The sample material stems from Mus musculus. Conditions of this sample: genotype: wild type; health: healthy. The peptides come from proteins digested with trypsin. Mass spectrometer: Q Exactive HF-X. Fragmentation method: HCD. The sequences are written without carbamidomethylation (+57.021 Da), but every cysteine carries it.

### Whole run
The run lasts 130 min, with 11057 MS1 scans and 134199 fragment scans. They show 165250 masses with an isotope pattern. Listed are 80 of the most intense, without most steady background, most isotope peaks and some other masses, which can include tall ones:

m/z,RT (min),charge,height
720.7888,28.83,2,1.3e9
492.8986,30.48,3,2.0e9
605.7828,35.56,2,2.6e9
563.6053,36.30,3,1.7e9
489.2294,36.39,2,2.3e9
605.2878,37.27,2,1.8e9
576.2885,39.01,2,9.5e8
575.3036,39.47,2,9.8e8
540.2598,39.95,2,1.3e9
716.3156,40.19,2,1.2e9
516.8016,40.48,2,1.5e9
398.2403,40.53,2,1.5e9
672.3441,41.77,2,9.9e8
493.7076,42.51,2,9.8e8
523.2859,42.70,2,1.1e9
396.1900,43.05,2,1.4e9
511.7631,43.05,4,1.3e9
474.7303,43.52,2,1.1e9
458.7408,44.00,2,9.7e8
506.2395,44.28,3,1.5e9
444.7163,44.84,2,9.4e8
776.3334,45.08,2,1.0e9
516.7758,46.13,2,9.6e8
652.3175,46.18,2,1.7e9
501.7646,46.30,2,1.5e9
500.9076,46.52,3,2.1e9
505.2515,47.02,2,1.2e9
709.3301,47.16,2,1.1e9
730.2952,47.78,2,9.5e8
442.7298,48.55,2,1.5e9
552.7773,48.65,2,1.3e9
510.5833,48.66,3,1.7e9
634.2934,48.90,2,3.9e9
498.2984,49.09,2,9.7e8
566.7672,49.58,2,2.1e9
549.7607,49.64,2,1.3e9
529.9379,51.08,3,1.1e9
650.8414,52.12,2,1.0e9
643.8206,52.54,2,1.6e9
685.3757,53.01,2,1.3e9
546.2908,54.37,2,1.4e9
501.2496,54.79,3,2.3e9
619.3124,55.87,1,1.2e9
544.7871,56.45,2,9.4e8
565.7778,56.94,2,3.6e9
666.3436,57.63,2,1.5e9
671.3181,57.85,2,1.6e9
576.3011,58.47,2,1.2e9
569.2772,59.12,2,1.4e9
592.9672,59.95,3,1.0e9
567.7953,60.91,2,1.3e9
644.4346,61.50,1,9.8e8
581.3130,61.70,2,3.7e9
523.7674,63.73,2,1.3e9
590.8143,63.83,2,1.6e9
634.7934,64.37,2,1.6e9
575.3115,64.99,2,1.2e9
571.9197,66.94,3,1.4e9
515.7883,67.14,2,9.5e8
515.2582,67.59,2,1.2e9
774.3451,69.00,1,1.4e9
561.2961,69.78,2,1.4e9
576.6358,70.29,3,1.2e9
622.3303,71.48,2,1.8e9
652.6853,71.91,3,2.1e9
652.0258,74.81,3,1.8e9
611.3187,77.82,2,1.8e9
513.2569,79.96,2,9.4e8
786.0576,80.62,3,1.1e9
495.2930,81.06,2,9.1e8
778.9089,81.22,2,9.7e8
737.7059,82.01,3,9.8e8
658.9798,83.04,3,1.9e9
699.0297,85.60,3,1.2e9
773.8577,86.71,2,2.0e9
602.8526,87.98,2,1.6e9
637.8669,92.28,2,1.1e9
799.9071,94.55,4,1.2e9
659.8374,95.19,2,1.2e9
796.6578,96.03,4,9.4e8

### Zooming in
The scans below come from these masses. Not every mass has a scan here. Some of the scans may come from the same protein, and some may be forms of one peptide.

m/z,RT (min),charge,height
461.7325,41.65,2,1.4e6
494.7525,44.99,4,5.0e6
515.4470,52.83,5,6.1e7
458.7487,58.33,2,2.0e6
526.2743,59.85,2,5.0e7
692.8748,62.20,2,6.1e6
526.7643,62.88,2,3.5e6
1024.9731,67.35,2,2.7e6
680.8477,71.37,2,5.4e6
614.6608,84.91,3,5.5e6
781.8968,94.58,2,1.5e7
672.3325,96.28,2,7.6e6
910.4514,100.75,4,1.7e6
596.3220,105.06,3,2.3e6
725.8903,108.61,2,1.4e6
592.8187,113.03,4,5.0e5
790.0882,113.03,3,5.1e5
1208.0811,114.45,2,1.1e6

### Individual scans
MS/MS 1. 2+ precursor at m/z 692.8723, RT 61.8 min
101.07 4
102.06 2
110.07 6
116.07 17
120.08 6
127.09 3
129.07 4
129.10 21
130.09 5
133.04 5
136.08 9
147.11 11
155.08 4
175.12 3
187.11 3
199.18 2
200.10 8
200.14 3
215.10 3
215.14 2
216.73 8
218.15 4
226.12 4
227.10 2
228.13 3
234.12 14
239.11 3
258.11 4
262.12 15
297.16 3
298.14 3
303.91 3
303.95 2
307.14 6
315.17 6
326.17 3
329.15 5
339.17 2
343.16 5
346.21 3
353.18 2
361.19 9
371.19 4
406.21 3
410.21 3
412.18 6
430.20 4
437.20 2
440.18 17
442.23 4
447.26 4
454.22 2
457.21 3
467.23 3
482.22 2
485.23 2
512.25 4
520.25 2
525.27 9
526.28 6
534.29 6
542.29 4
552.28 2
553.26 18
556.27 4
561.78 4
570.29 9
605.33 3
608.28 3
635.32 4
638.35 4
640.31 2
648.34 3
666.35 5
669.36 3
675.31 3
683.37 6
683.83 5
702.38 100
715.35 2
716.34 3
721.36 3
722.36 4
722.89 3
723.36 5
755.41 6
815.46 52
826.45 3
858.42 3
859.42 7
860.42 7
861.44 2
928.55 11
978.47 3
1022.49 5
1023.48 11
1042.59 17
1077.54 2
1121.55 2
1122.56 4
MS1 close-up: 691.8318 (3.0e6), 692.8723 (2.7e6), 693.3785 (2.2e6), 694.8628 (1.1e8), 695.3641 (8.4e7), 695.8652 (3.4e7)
Putative IDs:
* NDINLLKCGS[Dehydrated]IR (confidence 0.30)
* something else (confidence 0.70)
Annotation: imm. C(cam) 133.04 | y1 175.12 | a3 315.17 | b3 343.16 | b4-NH3 440.18 | b4 457.21 | a5 542.29 | b5-H2O 552.28 | b5-NH3 553.26 | y5-H2O 556.27 | b5 570.29 | b6-NH3 666.35 | b6 683.37 | y6 702.38 | y7 815.46 | y8 928.55 | y9 1042.59

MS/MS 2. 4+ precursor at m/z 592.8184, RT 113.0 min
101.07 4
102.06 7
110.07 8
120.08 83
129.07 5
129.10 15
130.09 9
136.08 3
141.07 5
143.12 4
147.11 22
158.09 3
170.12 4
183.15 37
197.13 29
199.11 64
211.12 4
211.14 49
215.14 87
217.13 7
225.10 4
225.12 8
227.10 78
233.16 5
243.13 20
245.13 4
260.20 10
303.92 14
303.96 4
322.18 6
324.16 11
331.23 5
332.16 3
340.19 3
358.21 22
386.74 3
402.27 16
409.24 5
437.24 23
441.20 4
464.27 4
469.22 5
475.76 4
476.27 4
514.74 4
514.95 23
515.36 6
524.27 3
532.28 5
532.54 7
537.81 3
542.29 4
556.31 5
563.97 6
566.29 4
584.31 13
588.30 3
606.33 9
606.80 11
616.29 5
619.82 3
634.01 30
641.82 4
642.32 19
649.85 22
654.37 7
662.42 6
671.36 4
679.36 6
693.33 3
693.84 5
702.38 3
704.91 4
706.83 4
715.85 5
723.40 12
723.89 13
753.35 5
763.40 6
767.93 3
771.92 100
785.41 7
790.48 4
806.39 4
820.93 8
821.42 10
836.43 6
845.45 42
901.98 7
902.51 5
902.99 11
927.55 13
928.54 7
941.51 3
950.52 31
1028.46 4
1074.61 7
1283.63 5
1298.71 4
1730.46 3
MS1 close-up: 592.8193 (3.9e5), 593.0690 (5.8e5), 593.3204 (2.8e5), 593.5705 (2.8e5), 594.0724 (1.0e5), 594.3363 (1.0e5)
Putative IDs:
* ELPEPLFPFSHFHQFIAAIK (confidence 0.99)
Annotation: imm. Q 101.07 | a1 102.06 | imm. H 110.07 | imm. F 120.08 | y1-H2O 129.10 | y1-NH3 130.09 | y1 147.11 | int. LP-CO 183.15 | int. PE-CO 199.11 | int. LP 211.14 | a2 215.14 | int. FP-CO 217.13 | int. SH 225.10 | b2-H2O 225.12 | int. PE 227.10 | b2 243.13 | int. FP 245.13 | y2 260.20 | b3-H2O 322.18 | int. PEP 324.16 | y3 331.23 | int. PFS 332.16 | b3 340.19 | int. PLF 358.21 | y4 402.27 | int. LPEP 437.24 | y8²⁺ 464.27 | b4 469.22 | y13³⁺ 514.95 | y5 515.36 | y18⁴⁺ 532.28 | y18⁴⁺ 13C 532.54 | y9²⁺ 537.81 | y14³⁺ 563.97 | b5 566.29 | int. PEPLF 584.31 | y10²⁺ 606.33 | int. PFSHF 616.29 | y16³⁺ 634.01 | y11²⁺ 649.85 | y6 662.42 | b6 679.36 | y12²⁺ 723.40 | y12²⁺ 13C 723.89 | int. PFSHFH 753.35 | y13-NH3²⁺ 763.40 | y13²⁺ 771.92 | y7 790.48 | y14-H2O²⁺ 836.43 | y14²⁺ 845.45 | y15²⁺ 901.98 | y8 927.55 | y16-H2O²⁺ 941.51 | y16²⁺ 950.52 | y9 1074.61 | y11 1298.71

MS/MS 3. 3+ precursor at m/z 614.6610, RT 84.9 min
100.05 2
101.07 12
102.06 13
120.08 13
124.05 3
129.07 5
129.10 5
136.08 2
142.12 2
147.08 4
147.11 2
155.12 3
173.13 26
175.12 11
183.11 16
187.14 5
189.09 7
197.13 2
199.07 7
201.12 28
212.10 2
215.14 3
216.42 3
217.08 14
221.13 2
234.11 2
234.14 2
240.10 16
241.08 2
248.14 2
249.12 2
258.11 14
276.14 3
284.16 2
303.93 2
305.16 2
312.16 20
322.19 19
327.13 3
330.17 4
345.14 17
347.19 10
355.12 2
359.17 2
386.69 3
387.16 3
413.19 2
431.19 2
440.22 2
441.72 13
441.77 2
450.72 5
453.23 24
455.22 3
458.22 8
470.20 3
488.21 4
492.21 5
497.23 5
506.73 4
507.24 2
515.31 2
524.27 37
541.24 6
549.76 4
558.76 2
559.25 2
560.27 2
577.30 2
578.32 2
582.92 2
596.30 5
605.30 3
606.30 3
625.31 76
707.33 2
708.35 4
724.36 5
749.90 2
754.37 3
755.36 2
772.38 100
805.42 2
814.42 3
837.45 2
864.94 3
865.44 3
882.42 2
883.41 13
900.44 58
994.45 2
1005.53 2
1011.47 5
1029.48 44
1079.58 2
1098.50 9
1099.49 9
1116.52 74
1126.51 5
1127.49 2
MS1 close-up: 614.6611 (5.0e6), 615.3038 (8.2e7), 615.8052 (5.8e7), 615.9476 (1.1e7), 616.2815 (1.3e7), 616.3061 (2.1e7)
Putative IDs:
* LTEQYKELLQSFQSK (confidence 0.90)
Annotation: imm. Q 101.07 | imm. E 102.06 | imm. F 120.08 | y1-H2O 129.10 | imm. Y 136.08 | y1 147.11 | a2 187.14 | b2-H2O 197.13 | b2 215.14 | y2 234.14 | b4-NH3 455.22 | y5 596.30 | y6-NH3 707.33 | y6 724.36 | y12²⁺ 749.90 | y13-H2O²⁺ 805.42 | y13²⁺ 814.42 | y7 837.45 | y14²⁺ 864.94 | y14²⁺ 13C 865.44 | b8 1005.53 | y9 1079.58

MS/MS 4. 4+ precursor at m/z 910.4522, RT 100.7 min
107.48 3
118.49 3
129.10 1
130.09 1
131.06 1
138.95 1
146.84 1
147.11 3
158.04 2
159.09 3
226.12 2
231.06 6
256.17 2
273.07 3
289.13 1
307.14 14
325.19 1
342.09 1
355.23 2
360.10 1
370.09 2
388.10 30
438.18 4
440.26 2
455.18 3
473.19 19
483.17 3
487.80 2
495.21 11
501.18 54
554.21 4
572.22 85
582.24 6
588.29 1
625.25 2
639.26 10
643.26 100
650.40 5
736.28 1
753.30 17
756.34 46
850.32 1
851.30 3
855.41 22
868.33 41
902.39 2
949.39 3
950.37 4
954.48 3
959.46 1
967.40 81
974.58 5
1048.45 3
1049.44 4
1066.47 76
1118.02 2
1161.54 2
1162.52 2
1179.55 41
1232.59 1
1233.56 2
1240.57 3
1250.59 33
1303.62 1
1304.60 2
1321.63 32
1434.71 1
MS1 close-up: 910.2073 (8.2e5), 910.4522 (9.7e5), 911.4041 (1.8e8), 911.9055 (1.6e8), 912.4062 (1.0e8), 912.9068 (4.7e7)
Putative IDs:
* LEDQHGKPYFYNPEDSSVQWELPQVPIPAPR via the M+2 peak (confidence 0.35)
* VGQRGAGLSATIARSEHEISEIIDGLSEQENNEK via the M+1 peak (confidence 0.05)
* something else (confidence 0.60)
Annotation (top candidate): imm. W 159.09 | y4 440.26 | y9²⁺ 487.80 | y6 650.40 | y9 974.58 | b19²⁺ 1118.02

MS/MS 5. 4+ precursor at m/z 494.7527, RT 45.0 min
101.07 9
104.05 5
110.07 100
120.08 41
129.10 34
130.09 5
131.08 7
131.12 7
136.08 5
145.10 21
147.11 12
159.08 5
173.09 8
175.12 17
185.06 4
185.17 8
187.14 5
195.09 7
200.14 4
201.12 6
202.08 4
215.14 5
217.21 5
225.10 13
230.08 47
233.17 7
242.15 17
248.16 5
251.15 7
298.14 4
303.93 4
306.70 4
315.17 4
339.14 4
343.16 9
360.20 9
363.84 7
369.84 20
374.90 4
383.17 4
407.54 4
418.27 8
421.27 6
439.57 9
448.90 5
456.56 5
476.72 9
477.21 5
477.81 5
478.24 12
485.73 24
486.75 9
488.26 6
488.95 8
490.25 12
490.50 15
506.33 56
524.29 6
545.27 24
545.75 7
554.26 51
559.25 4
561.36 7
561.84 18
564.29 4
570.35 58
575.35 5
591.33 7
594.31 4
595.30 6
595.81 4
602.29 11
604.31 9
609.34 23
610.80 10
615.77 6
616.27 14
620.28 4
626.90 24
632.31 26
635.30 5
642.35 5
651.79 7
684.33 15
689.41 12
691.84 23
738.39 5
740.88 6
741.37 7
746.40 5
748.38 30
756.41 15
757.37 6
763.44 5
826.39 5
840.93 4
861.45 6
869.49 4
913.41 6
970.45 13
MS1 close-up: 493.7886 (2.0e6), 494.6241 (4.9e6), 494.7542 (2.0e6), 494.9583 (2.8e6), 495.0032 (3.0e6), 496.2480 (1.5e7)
Putative IDs:
* HSASLIFLHGSGHSGQGQR (confidence 0.99)
Annotation: imm. Q 101.07 | imm. H 110.07 | imm. F 120.08 | int. SA-CO 131.08 | int. SA 159.08 | y1 175.12 | int. HG 195.09 | int. SL 201.12 | int. GSG 202.08 | b2 225.10 | int. LH 251.15 | int. HGSG 339.14 | y3 360.20 | y11³⁺ 369.84 | b4 383.17 | y12³⁺ 407.54 | b13³⁺ 448.90 | y13³⁺ 456.56 | y10-H2O²⁺ 476.72 | y10-NH3²⁺ 477.21 | b5-H2O 478.24 | y10²⁺ 485.73 | y4 488.26 | prec-H2O⁴⁺ 490.25 | prec-NH3⁴⁺ 490.50 | y11²⁺ 554.26 | b6-H2O 591.33 | b12²⁺ 604.31 | b6 609.34 | y12²⁺ 610.80 | y6 632.31 | y13²⁺ 684.33 | b7-H2O 738.39 | y14²⁺ 740.88 | y14²⁺ 13C 741.37 | b7 756.41 | y8 826.39 | y16²⁺ 840.93 | b8 869.49 | y10 970.45

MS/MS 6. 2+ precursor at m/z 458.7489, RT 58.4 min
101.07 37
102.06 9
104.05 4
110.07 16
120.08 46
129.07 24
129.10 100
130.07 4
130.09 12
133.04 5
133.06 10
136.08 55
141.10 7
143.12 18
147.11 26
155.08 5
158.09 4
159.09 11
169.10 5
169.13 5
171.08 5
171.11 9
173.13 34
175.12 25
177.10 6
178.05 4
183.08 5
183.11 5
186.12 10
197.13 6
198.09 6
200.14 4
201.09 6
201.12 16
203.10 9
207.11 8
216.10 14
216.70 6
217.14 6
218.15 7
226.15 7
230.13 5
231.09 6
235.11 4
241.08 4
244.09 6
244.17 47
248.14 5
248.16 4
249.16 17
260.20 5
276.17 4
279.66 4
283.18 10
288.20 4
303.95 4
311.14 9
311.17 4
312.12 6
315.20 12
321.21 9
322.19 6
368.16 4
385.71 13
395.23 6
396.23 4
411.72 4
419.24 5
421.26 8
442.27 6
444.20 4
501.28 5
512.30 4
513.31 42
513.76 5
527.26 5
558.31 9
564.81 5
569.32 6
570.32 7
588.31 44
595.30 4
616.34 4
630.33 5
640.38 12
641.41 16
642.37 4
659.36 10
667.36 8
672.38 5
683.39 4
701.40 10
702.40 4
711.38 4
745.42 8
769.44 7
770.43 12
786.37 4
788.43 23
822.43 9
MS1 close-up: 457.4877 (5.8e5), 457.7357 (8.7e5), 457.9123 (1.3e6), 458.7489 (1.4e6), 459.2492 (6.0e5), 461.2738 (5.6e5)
Putative IDs:
* GASLSWAPK (confidence 0.99)
Annotation: a2 101.07 | b2 129.07 | y1-H2O 129.10 | y1-NH3 130.09 | y1 147.11 | imm. W 159.09 | b3-H2O 198.09 | b3 216.10 | y2-H2O 226.15 | y2 244.17 | b4-H2O 311.17 | y3 315.20 | y7-H2O²⁺ 385.71 | y4 501.28 | y5 588.31 | y6-H2O 683.39 | y6 701.40 | y7 788.43

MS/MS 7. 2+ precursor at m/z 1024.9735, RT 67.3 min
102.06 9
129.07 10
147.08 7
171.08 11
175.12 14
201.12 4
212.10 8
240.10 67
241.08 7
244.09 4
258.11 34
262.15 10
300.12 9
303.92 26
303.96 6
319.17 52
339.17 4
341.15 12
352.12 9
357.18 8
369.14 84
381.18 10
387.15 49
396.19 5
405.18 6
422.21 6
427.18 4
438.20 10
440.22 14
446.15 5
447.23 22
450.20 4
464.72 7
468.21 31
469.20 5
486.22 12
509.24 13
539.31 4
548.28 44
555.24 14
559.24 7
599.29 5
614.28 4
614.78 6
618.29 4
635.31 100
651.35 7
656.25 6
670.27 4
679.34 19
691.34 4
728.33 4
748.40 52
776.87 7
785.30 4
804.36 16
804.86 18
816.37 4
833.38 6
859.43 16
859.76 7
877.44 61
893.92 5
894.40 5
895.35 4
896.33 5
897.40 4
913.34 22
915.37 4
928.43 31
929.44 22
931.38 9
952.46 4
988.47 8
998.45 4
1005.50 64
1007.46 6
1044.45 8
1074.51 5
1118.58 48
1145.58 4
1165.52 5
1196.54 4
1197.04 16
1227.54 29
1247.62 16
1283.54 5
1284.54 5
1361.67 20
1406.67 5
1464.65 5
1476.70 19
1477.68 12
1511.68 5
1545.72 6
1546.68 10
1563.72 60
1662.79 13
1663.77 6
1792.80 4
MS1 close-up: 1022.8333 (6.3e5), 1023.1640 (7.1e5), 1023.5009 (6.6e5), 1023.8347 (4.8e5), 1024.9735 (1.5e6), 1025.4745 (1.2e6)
Putative IDs:
* EQEVSDNELQELSTQGSR (confidence 0.99)
Annotation: a1 102.06 | y1 175.12 | int. LS 201.12 | b2-H2O 240.10 | b2-NH3 241.08 | int. NE 244.09 | b2 258.11 | y2 262.15 | y3 319.17 | int. QEV-H2O 339.17 | int. QEV 357.18 | b3-H2O 369.14 | b3 387.15 | int. SDNE 446.15 | y4 447.23 | b4-H2O 468.21 | b4 486.22 | y5 548.28 | b5-H2O 555.24 | y6-NH3 618.29 | y6 635.31 | b6-H2O 670.27 | y7 748.40 | b7-NH3 785.30 | y8-H2O 859.43 | y8 877.44 | b8-H2O 913.34 | b8 931.38 | y9-NH3 988.47 | y9 1005.50 | b9 1044.45 | y10 1118.58 | y11 1247.62 | b11-H2O 1283.54 | b11-NH3 1284.54 | y12 1361.67 | y13 1476.70 | y14-H2O 1545.72 | y14-NH3 1546.68 | y14 1563.72 | y15 1662.79

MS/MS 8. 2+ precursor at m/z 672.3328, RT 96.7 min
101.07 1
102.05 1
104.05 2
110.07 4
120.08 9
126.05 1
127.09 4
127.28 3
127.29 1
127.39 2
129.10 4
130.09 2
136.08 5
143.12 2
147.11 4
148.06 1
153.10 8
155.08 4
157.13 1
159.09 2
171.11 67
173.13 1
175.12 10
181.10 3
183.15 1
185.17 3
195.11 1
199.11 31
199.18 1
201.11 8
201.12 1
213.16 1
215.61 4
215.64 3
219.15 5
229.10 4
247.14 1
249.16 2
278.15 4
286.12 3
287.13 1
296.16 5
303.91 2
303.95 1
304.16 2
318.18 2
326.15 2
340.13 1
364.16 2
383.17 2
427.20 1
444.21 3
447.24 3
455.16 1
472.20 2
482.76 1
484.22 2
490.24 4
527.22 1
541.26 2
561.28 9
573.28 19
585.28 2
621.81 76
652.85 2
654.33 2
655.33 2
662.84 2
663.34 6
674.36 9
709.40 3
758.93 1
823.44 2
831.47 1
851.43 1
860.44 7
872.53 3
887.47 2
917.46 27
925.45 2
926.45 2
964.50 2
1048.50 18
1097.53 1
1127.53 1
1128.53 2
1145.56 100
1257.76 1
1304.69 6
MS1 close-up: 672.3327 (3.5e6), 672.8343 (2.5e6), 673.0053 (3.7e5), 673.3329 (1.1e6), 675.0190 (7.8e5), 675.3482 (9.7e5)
Putative IDs:
* TPPMGWLAWER (confidence 0.99)
Annotation: imm. E 102.05 | imm. M 104.05 | imm. W 159.09 | a2 171.11 | y1 175.12 | b2-H2O 181.10 | int. PP 195.11 | b2 199.11 | int. PM-CO 201.11 | int. PM 229.10 | b3-H2O 278.15 | y2-NH3 287.13 | b3 296.16 | y2 304.16 | int. PPM 326.15 | int. PPMG 383.17 | b4 427.20 | int. PMGW 472.20 | b5 484.22 | y3 490.24 | y4 561.28 | y9²⁺ 573.28 | int. PMGWL 585.28 | y10²⁺ 621.81 | y5 674.36 | y6 860.44 | y7 917.46 | y8 1048.50 | y9-NH3 1128.53 | y9 1145.56

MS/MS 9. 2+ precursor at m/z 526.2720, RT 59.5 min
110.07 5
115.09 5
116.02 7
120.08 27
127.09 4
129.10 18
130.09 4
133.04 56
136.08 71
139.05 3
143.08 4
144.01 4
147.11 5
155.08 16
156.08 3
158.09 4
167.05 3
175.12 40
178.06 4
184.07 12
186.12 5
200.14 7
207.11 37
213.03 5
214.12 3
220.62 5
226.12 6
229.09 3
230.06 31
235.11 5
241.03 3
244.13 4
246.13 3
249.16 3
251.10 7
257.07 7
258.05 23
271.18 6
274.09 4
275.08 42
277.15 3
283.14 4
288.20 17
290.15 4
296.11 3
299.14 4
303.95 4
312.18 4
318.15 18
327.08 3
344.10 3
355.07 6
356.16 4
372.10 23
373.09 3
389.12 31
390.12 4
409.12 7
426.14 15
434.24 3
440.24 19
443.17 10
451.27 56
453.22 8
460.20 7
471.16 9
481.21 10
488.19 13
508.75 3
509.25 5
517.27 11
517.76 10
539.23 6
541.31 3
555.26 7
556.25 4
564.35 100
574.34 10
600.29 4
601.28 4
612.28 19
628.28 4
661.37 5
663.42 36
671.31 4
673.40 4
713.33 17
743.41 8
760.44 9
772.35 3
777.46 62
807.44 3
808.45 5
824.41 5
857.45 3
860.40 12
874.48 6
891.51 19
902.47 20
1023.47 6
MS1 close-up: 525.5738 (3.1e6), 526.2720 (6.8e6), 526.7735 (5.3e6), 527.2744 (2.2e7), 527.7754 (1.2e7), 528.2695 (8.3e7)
Putative IDs:
* CNNVLYIR (confidence 0.99)
Annotation: a1 133.04 | imm. Y 136.08 | y1-NH3 158.09 | y1 175.12 | int. NV-CO 186.12 | int. NV 214.12 | int. NN 229.09 | int. LY-CO 249.16 | b2-H2O 257.07 | b2-NH3 258.05 | y2-NH3 271.18 | b2 275.08 | int. LY 277.15 | y2 288.20 | b3-NH3 372.10 | b3 389.12 | y3-NH3 434.24 | y3 451.27 | a4 460.20 | b4-NH3 471.16 | b4 488.19 | prec-H2O²⁺ 517.27 | prec-NH3²⁺ 517.76 | y4 564.35 | b5 601.28 | y5 663.42 | y6-NH3 760.44 | y6 777.46 | b7-NH3 860.40 | y7-NH3 874.48 | y7 891.51
Probable second peptide in the scan: AYPGYYFTGDGAHR [z=3] - b2 235.11 | y2 312.18 | y4 440.24 | y5 555.26 | y6 612.28 | y7 713.33 | y9 1023.47

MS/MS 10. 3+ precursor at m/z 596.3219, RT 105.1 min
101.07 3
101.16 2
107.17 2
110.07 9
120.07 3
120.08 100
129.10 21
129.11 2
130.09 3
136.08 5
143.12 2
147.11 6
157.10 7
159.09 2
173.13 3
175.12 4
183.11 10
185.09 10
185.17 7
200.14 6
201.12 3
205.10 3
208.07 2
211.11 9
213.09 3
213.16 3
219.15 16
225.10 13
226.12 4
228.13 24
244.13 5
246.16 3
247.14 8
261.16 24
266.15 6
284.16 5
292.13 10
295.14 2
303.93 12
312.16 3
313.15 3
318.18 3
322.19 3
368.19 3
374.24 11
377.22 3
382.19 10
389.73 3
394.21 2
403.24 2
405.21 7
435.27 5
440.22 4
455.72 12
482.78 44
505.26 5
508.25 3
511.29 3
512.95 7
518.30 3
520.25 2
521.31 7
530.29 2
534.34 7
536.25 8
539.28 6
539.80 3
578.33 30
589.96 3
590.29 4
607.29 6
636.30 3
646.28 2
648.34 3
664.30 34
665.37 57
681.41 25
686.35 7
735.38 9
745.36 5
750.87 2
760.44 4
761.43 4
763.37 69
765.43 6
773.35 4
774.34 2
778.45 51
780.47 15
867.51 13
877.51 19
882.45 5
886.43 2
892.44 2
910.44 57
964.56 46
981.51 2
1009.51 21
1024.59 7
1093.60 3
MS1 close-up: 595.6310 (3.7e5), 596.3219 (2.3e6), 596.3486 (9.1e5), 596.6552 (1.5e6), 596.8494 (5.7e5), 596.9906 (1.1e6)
Putative IDs:
* SHPDVAGVFVLSGFLNK (confidence 0.99)
Annotation: imm. H 110.07 | imm. F 120.08 | y1-H2O 129.10 | y1-NH3 130.09 | y1 147.11 | int. GV 157.10 | int. LS-CO 173.13 | int. LS-H2O 183.11 | int. PD-CO 185.09 | int. VL-CO 185.17 | int. LN-CO 200.14 | int. LS 201.12 | int. GF 205.10 | int. PD 213.09 | int. VL 213.16 | int. VF-CO 219.15 | b2 225.10 | int. LN 228.13 | y2-NH3 244.13 | int. VF 247.14 | y2 261.16 | int. SGF 292.13 | b6-H2O²⁺ 295.14 | int. PDV 312.16 | int. GFL 318.18 | y3 374.24 | b8²⁺ 382.19 | y7²⁺ 389.73 | int. GVFV 403.24 | int. LSGF 405.21 | int. PDVAG 440.22 | b9²⁺ 455.72 | b10²⁺ 505.26 | a5 508.25 | y4 521.31 | b5 536.25 | int. PDVAGV 539.28 | y5 578.33 | b6 607.29 | y6-NH3 648.34 | b7 664.30 | y6 665.37 | a8 735.38 | b8-H2O 745.36 | y7-H2O 760.44 | y7-NH3 761.43 | b8 763.37 | y7 778.45 | y8 877.51 | a9 882.45 | b9-H2O 892.44 | b9 910.44 | b10 1009.51 | y9 1024.59

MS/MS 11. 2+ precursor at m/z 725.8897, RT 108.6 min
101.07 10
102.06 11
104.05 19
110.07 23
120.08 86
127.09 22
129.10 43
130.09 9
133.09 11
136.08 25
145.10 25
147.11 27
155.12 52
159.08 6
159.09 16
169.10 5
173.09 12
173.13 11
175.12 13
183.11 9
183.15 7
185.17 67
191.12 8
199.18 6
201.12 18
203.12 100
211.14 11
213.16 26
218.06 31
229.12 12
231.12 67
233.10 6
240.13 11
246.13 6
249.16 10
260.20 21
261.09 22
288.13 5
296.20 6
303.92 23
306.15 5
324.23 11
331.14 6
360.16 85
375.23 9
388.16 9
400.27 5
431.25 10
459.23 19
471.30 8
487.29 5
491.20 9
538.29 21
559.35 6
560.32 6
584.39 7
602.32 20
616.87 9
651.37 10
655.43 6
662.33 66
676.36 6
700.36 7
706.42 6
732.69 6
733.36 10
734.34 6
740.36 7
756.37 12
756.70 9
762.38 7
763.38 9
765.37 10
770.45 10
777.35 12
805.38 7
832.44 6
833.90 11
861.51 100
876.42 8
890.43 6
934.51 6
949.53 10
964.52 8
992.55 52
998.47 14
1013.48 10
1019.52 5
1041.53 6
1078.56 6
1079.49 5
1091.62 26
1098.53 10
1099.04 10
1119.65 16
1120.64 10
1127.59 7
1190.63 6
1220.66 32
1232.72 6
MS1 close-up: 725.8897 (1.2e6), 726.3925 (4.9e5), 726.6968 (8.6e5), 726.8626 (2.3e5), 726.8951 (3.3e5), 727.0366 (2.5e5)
Putative IDs:
* VMEVMPLIYDLK (confidence 0.99)
Annotation: imm. E 102.06 | imm. M 104.05 | y1-H2O 129.10 | y1-NH3 130.09 | imm. Y 136.08 | y1 147.11 | a2 203.12 | b2 231.12 | y2 260.20 | int. PLI 324.23 | b3 360.16 | y3 375.23 | b4 459.23 | int. PLIY 487.29 | int. MEVM 491.20 | y4 538.29 | y10-NH3²⁺ 602.32 | y5 651.37 | y11²⁺ 676.36 | y7 861.51 | y8 992.55 | y9 1091.62 | y10 1220.66

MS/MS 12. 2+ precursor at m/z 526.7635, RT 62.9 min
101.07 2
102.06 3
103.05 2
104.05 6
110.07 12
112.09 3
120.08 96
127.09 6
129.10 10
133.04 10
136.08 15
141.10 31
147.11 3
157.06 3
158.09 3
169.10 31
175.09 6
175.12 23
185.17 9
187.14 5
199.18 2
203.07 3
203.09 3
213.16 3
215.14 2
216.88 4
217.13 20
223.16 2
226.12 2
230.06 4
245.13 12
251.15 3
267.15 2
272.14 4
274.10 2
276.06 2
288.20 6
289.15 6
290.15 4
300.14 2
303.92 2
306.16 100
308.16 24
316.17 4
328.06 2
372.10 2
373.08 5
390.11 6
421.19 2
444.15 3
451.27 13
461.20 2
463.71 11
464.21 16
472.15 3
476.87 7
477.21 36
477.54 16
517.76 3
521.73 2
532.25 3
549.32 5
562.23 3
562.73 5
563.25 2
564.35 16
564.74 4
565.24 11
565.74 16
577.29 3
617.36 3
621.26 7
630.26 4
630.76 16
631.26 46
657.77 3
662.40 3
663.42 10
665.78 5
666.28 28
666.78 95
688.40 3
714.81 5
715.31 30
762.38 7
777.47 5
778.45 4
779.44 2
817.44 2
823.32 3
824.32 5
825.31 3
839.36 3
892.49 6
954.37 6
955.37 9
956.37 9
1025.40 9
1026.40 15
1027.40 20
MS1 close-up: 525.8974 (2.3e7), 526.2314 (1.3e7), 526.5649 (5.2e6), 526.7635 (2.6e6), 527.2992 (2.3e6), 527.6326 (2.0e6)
Relative to scan 9, this peptide measures about 0.98 Da heavier. Recurring here: scan 9's y1, y2, y3, y4, y5 and y6. Shifted by that mass: that scan's b2 to 276.06, b3 to 390.11, y7 to 892.49.
Putative IDs:
* CN[Deamidated]NVLYIR (confidence 0.90)
Annotation: imm. R-NH3 112.09 | a1 133.04 | imm. Y 136.08 | y1-NH3 158.09 | y1 175.12 | b2 276.06 | y2 288.20 | b3-H2O 372.10 | b3-NH3 373.08 | b3 390.11 | y3 451.27 | b4-NH3 472.15 | prec-H2O²⁺ 517.76 | y4 564.35 | y5 663.42 | y6 777.47 | y7 892.49

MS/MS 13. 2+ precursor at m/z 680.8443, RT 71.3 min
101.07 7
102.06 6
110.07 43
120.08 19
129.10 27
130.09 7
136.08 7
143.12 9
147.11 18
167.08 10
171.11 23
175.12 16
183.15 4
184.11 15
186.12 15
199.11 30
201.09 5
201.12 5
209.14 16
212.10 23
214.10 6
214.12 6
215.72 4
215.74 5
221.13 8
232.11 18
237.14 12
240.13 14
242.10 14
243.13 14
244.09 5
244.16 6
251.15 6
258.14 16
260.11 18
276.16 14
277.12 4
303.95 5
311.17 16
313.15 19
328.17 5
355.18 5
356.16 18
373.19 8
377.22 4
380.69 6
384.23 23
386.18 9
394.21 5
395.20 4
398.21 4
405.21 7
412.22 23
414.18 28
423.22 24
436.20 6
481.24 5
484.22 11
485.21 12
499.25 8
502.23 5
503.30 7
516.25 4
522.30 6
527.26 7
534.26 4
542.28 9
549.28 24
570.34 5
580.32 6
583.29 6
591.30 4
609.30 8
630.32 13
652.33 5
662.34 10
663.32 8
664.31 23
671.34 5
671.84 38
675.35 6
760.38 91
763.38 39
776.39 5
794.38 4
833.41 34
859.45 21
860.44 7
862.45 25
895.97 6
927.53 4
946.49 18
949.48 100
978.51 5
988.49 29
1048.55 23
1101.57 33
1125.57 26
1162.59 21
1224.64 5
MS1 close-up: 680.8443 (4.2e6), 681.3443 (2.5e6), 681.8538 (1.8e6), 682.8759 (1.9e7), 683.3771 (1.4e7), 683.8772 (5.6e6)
Putative IDs:
* QMIEVPNCITR (confidence 0.90)
Annotation: a1 101.07 | imm. E 102.06 | y1 175.12 | a2 232.11 | b2-H2O 242.10 | b2 260.11 | int. VPN 311.17 | b3-H2O 355.18 | b3-NH3 356.16 | b3 373.19 | y6²⁺ 380.69 | b4-H2O 484.22 | b4-NH3 485.21 | b4 502.23 | y9-H2O²⁺ 542.28 | y4 549.28 | b5-H2O 583.29 | prec-H2O²⁺ 671.84 | y6 760.38 | b7-H2O 794.38 | y7 859.45 | y8 988.49 | y9 1101.57

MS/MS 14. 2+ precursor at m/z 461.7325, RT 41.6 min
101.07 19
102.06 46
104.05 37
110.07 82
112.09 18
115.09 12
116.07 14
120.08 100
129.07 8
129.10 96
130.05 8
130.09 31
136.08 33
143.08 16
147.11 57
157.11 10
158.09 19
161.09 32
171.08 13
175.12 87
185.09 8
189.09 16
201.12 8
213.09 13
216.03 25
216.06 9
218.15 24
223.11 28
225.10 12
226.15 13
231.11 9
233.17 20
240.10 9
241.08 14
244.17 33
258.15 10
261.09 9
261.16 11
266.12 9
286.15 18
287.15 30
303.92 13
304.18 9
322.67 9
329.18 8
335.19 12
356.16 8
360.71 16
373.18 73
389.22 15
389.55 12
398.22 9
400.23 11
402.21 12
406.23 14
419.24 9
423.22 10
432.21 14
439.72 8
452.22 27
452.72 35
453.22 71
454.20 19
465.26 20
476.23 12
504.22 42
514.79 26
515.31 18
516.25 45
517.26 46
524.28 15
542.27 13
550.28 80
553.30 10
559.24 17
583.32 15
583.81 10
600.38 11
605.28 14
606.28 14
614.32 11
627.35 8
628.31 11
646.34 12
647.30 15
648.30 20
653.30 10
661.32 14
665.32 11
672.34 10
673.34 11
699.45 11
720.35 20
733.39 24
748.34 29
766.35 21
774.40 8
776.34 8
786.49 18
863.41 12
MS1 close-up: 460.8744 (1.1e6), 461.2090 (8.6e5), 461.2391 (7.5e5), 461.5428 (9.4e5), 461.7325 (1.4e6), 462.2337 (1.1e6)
Putative IDs:
* RTDMPFR (confidence 0.99)
Annotation: imm. M 104.05 | imm. R-NH3 112.09 | imm. F 120.08 | y1-H2O 157.11 | y1-NH3 158.09 | y1 175.12 | y2-H2O 304.18 | b3-NH3 356.16 | b3 373.18 | y3-NH3 402.21 | y3 419.24 | prec-H2O²⁺ 452.72 | prec-NH3²⁺ 453.22 | a4 476.23 | b4 504.22 | y4 550.28 | y5-H2O 647.30 | y5 665.32 | a6 720.35 | b6 748.34 | y6 766.35

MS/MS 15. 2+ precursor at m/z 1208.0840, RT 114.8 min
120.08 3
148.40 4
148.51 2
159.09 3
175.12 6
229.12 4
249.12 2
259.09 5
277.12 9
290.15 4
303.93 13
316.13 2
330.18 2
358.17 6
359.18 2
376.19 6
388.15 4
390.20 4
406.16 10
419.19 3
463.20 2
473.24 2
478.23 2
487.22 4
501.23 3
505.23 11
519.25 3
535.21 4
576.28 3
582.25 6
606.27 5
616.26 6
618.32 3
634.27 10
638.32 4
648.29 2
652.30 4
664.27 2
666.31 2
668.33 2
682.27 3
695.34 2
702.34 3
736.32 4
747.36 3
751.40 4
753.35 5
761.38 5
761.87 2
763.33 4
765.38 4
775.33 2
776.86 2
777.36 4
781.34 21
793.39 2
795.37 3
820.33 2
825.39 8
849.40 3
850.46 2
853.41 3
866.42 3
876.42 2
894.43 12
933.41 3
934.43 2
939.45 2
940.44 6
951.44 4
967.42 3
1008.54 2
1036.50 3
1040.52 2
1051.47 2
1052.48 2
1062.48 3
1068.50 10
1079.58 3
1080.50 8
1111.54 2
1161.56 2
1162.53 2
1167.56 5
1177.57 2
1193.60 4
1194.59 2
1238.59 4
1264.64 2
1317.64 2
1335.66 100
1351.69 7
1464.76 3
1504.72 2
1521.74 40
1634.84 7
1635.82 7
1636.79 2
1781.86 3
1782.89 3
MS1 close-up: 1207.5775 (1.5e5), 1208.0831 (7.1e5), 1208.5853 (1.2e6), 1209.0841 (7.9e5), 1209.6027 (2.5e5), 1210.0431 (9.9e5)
Putative IDs:
* EFVEEFIWPAVQSSALYEDR (confidence 0.99)
Annotation: imm. F 120.08 | imm. W 159.09 | y1 175.12 | int. VE 229.12 | a2 249.12 | b2 277.12 | y2 290.15 | b3 376.19 | int. EEF-H2O 388.15 | int. EFI 390.20 | int. EEF 406.16 | y3 419.19 | b4-H2O 487.22 | b4 505.23 | int. EFIW 576.28 | y4 582.25 | a5 606.27 | b5-H2O 616.26 | b5 634.27 | y12²⁺ 668.33 | y5 695.34 | a6 753.35 | y13²⁺ 761.38 | b6-H2O 763.33 | b6 781.34 | y7 853.41 | b7-H2O 876.42 | b7 894.43 | y8 940.44 | y9-NH3 1051.47 | y9-NH3 13C 1052.48 | b8-H2O 1062.48 | y9 1068.50 | b8 1080.50 | y10 1167.56 | b9 1177.57 | y11 1238.59 | y12-H2O 1317.64 | y12 1335.66 | y13-NH3 1504.72 | y13 1521.74 | y14 1634.84
Probable second peptide in the scan: LTEDDETFLSANASAVLSQFEK [z=2] - y5 638.32 | y6 751.40 | y9 1008.54 | y10 1079.58 | y13 1351.69 | y14 1464.76

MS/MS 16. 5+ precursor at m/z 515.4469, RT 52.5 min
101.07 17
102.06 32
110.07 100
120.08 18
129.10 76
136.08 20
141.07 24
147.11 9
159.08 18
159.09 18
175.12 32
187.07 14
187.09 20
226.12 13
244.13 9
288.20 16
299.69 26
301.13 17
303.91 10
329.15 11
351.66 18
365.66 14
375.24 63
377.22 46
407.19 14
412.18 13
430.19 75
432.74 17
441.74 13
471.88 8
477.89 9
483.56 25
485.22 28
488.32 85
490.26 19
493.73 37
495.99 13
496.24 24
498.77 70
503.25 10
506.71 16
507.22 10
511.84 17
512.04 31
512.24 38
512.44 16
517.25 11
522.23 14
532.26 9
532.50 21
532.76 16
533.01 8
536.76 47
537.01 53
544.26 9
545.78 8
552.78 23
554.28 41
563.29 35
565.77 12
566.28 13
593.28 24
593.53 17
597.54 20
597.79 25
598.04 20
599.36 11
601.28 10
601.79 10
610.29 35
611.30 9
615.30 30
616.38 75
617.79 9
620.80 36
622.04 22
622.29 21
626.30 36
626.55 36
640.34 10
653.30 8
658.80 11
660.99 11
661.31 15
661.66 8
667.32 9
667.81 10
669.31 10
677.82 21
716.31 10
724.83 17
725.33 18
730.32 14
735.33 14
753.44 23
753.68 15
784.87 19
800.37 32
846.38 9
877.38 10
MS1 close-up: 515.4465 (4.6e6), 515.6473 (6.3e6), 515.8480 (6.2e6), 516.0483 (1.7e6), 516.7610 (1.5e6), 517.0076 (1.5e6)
Putative IDs:
* ADKDYHFKVDNDENEHQLSLR (confidence 0.99)
Annotation: imm. Q 101.07 | imm. E 102.06 | imm. H 110.07 | imm. F 120.08 | imm. Y 136.08 | a2 159.08 | y1 175.12 | b2 187.07 | int. DK 244.13 | y2 288.20 | y5-H2O²⁺ 299.69 | int. YH 301.13 | b6²⁺ 365.66 | y3 375.24 | y6²⁺ 377.22 | b10³⁺ 407.19 | b4-H2O 412.18 | b4 430.19 | y7-H2O²⁺ 432.74 | y7²⁺ 441.74 | b12³⁺ 483.56 | y4 488.32 | y8-NH3²⁺ 490.26 | y8²⁺ 498.77 | b8²⁺ 503.25 | prec-H2O⁵⁺ 511.84 | prec-NH3⁵⁺ 512.04 | prec-NH3⁵⁺ 13C 512.24 | prec-NH3⁵⁺ 13C2 512.44 | b9-NH3²⁺ 544.26 | b9²⁺ 552.78 | y9-H2O²⁺ 554.28 | y9²⁺ 563.29 | y14³⁺ 566.28 | y5-NH3 599.36 | b10-H2O²⁺ 601.28 | b10²⁺ 610.29 | y15³⁺ 615.30 | y5 616.38 | y10²⁺ 620.80 | b11-NH3²⁺ 658.80 | y16³⁺ 660.99 | b11²⁺ 667.32 | y11-NH3²⁺ 669.31 | y11²⁺ 677.82 | b12-NH3²⁺ 716.31 | b12²⁺ 724.83 | b12²⁺ 13C 725.33 | b6 730.32 | y12²⁺ 735.33 | y6 753.44 | y18³⁺ 753.68 | y13²⁺ 784.87 | b20³⁺ 800.37 | b14²⁺ 846.38 | b7 877.38

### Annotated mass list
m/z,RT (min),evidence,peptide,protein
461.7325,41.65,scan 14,RTDMPFR,Naga
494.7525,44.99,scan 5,HSASLIFLHGSGHSGQGQR,Lyplal1
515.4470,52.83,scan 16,ADKDYHFKVDNDENEHQLSLR,Npm1
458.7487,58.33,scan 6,GASLSWAPK,Arhgap27
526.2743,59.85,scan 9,CNNVLYIR,Snrpf
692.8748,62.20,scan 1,NDINLLKCGS[Dehydrated]IR (only a guess),"Glg1, if the peptide is right"
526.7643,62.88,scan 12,CN[Deamidated]NVLYIR,Snrpf
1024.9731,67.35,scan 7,EQEVSDNELQELSTQGSR,Clu
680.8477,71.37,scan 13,QMIEVPNCITR,Ifi211 (or a close relative)
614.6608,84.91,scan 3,LTEQYKELLQSFQSK,Clu
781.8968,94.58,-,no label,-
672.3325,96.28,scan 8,TPPMGWLAWER,Naga
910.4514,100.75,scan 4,LEDQHGKPYFYNPEDSSVQWELPQVPIPAPR via the M+2 peak (only a guess),"Arhgap27, if the peptide is right"
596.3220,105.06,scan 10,SHPDVAGVFVLSGFLNK,Lyplal1
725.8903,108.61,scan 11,VMEVMPLIYDLK,Pdpr
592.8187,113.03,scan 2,ELPEPLFPFSHFHQFIAAIK,Arhgap27
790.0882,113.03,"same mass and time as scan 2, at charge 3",ELPEPLFPFSHFHQFIAAIK,Arhgap27
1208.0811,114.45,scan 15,EFVEEFIWPAVQSSALYEDR,Ass1

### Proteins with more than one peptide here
- Scans 2 and 6: 2 peptides of Rho GTPase-activating protein 27 (Arhgap27, A2AB59). These scans cover residues 544-552 and 757-776 of its 869 residues. Scan 4 may belong here too.
- Scans 3 and 7: 2 peptides of Clusterin (Clu, Q06890). These scans cover residues 22-39 and 336-350 of its 448 residues.
- Scans 5 and 10: 2 peptides of Lysophospholipase-like protein 1 (Lyplal1, Q3UFF7). These scans cover residues 21-39 and 138-154 of its 239 residues.
- Scans 8 and 14: 2 peptides of Alpha-N-acetylgalactosaminidase (Naga, Q9QWR8). These scans cover residues 25-35 and 344-350 of its 415 residues.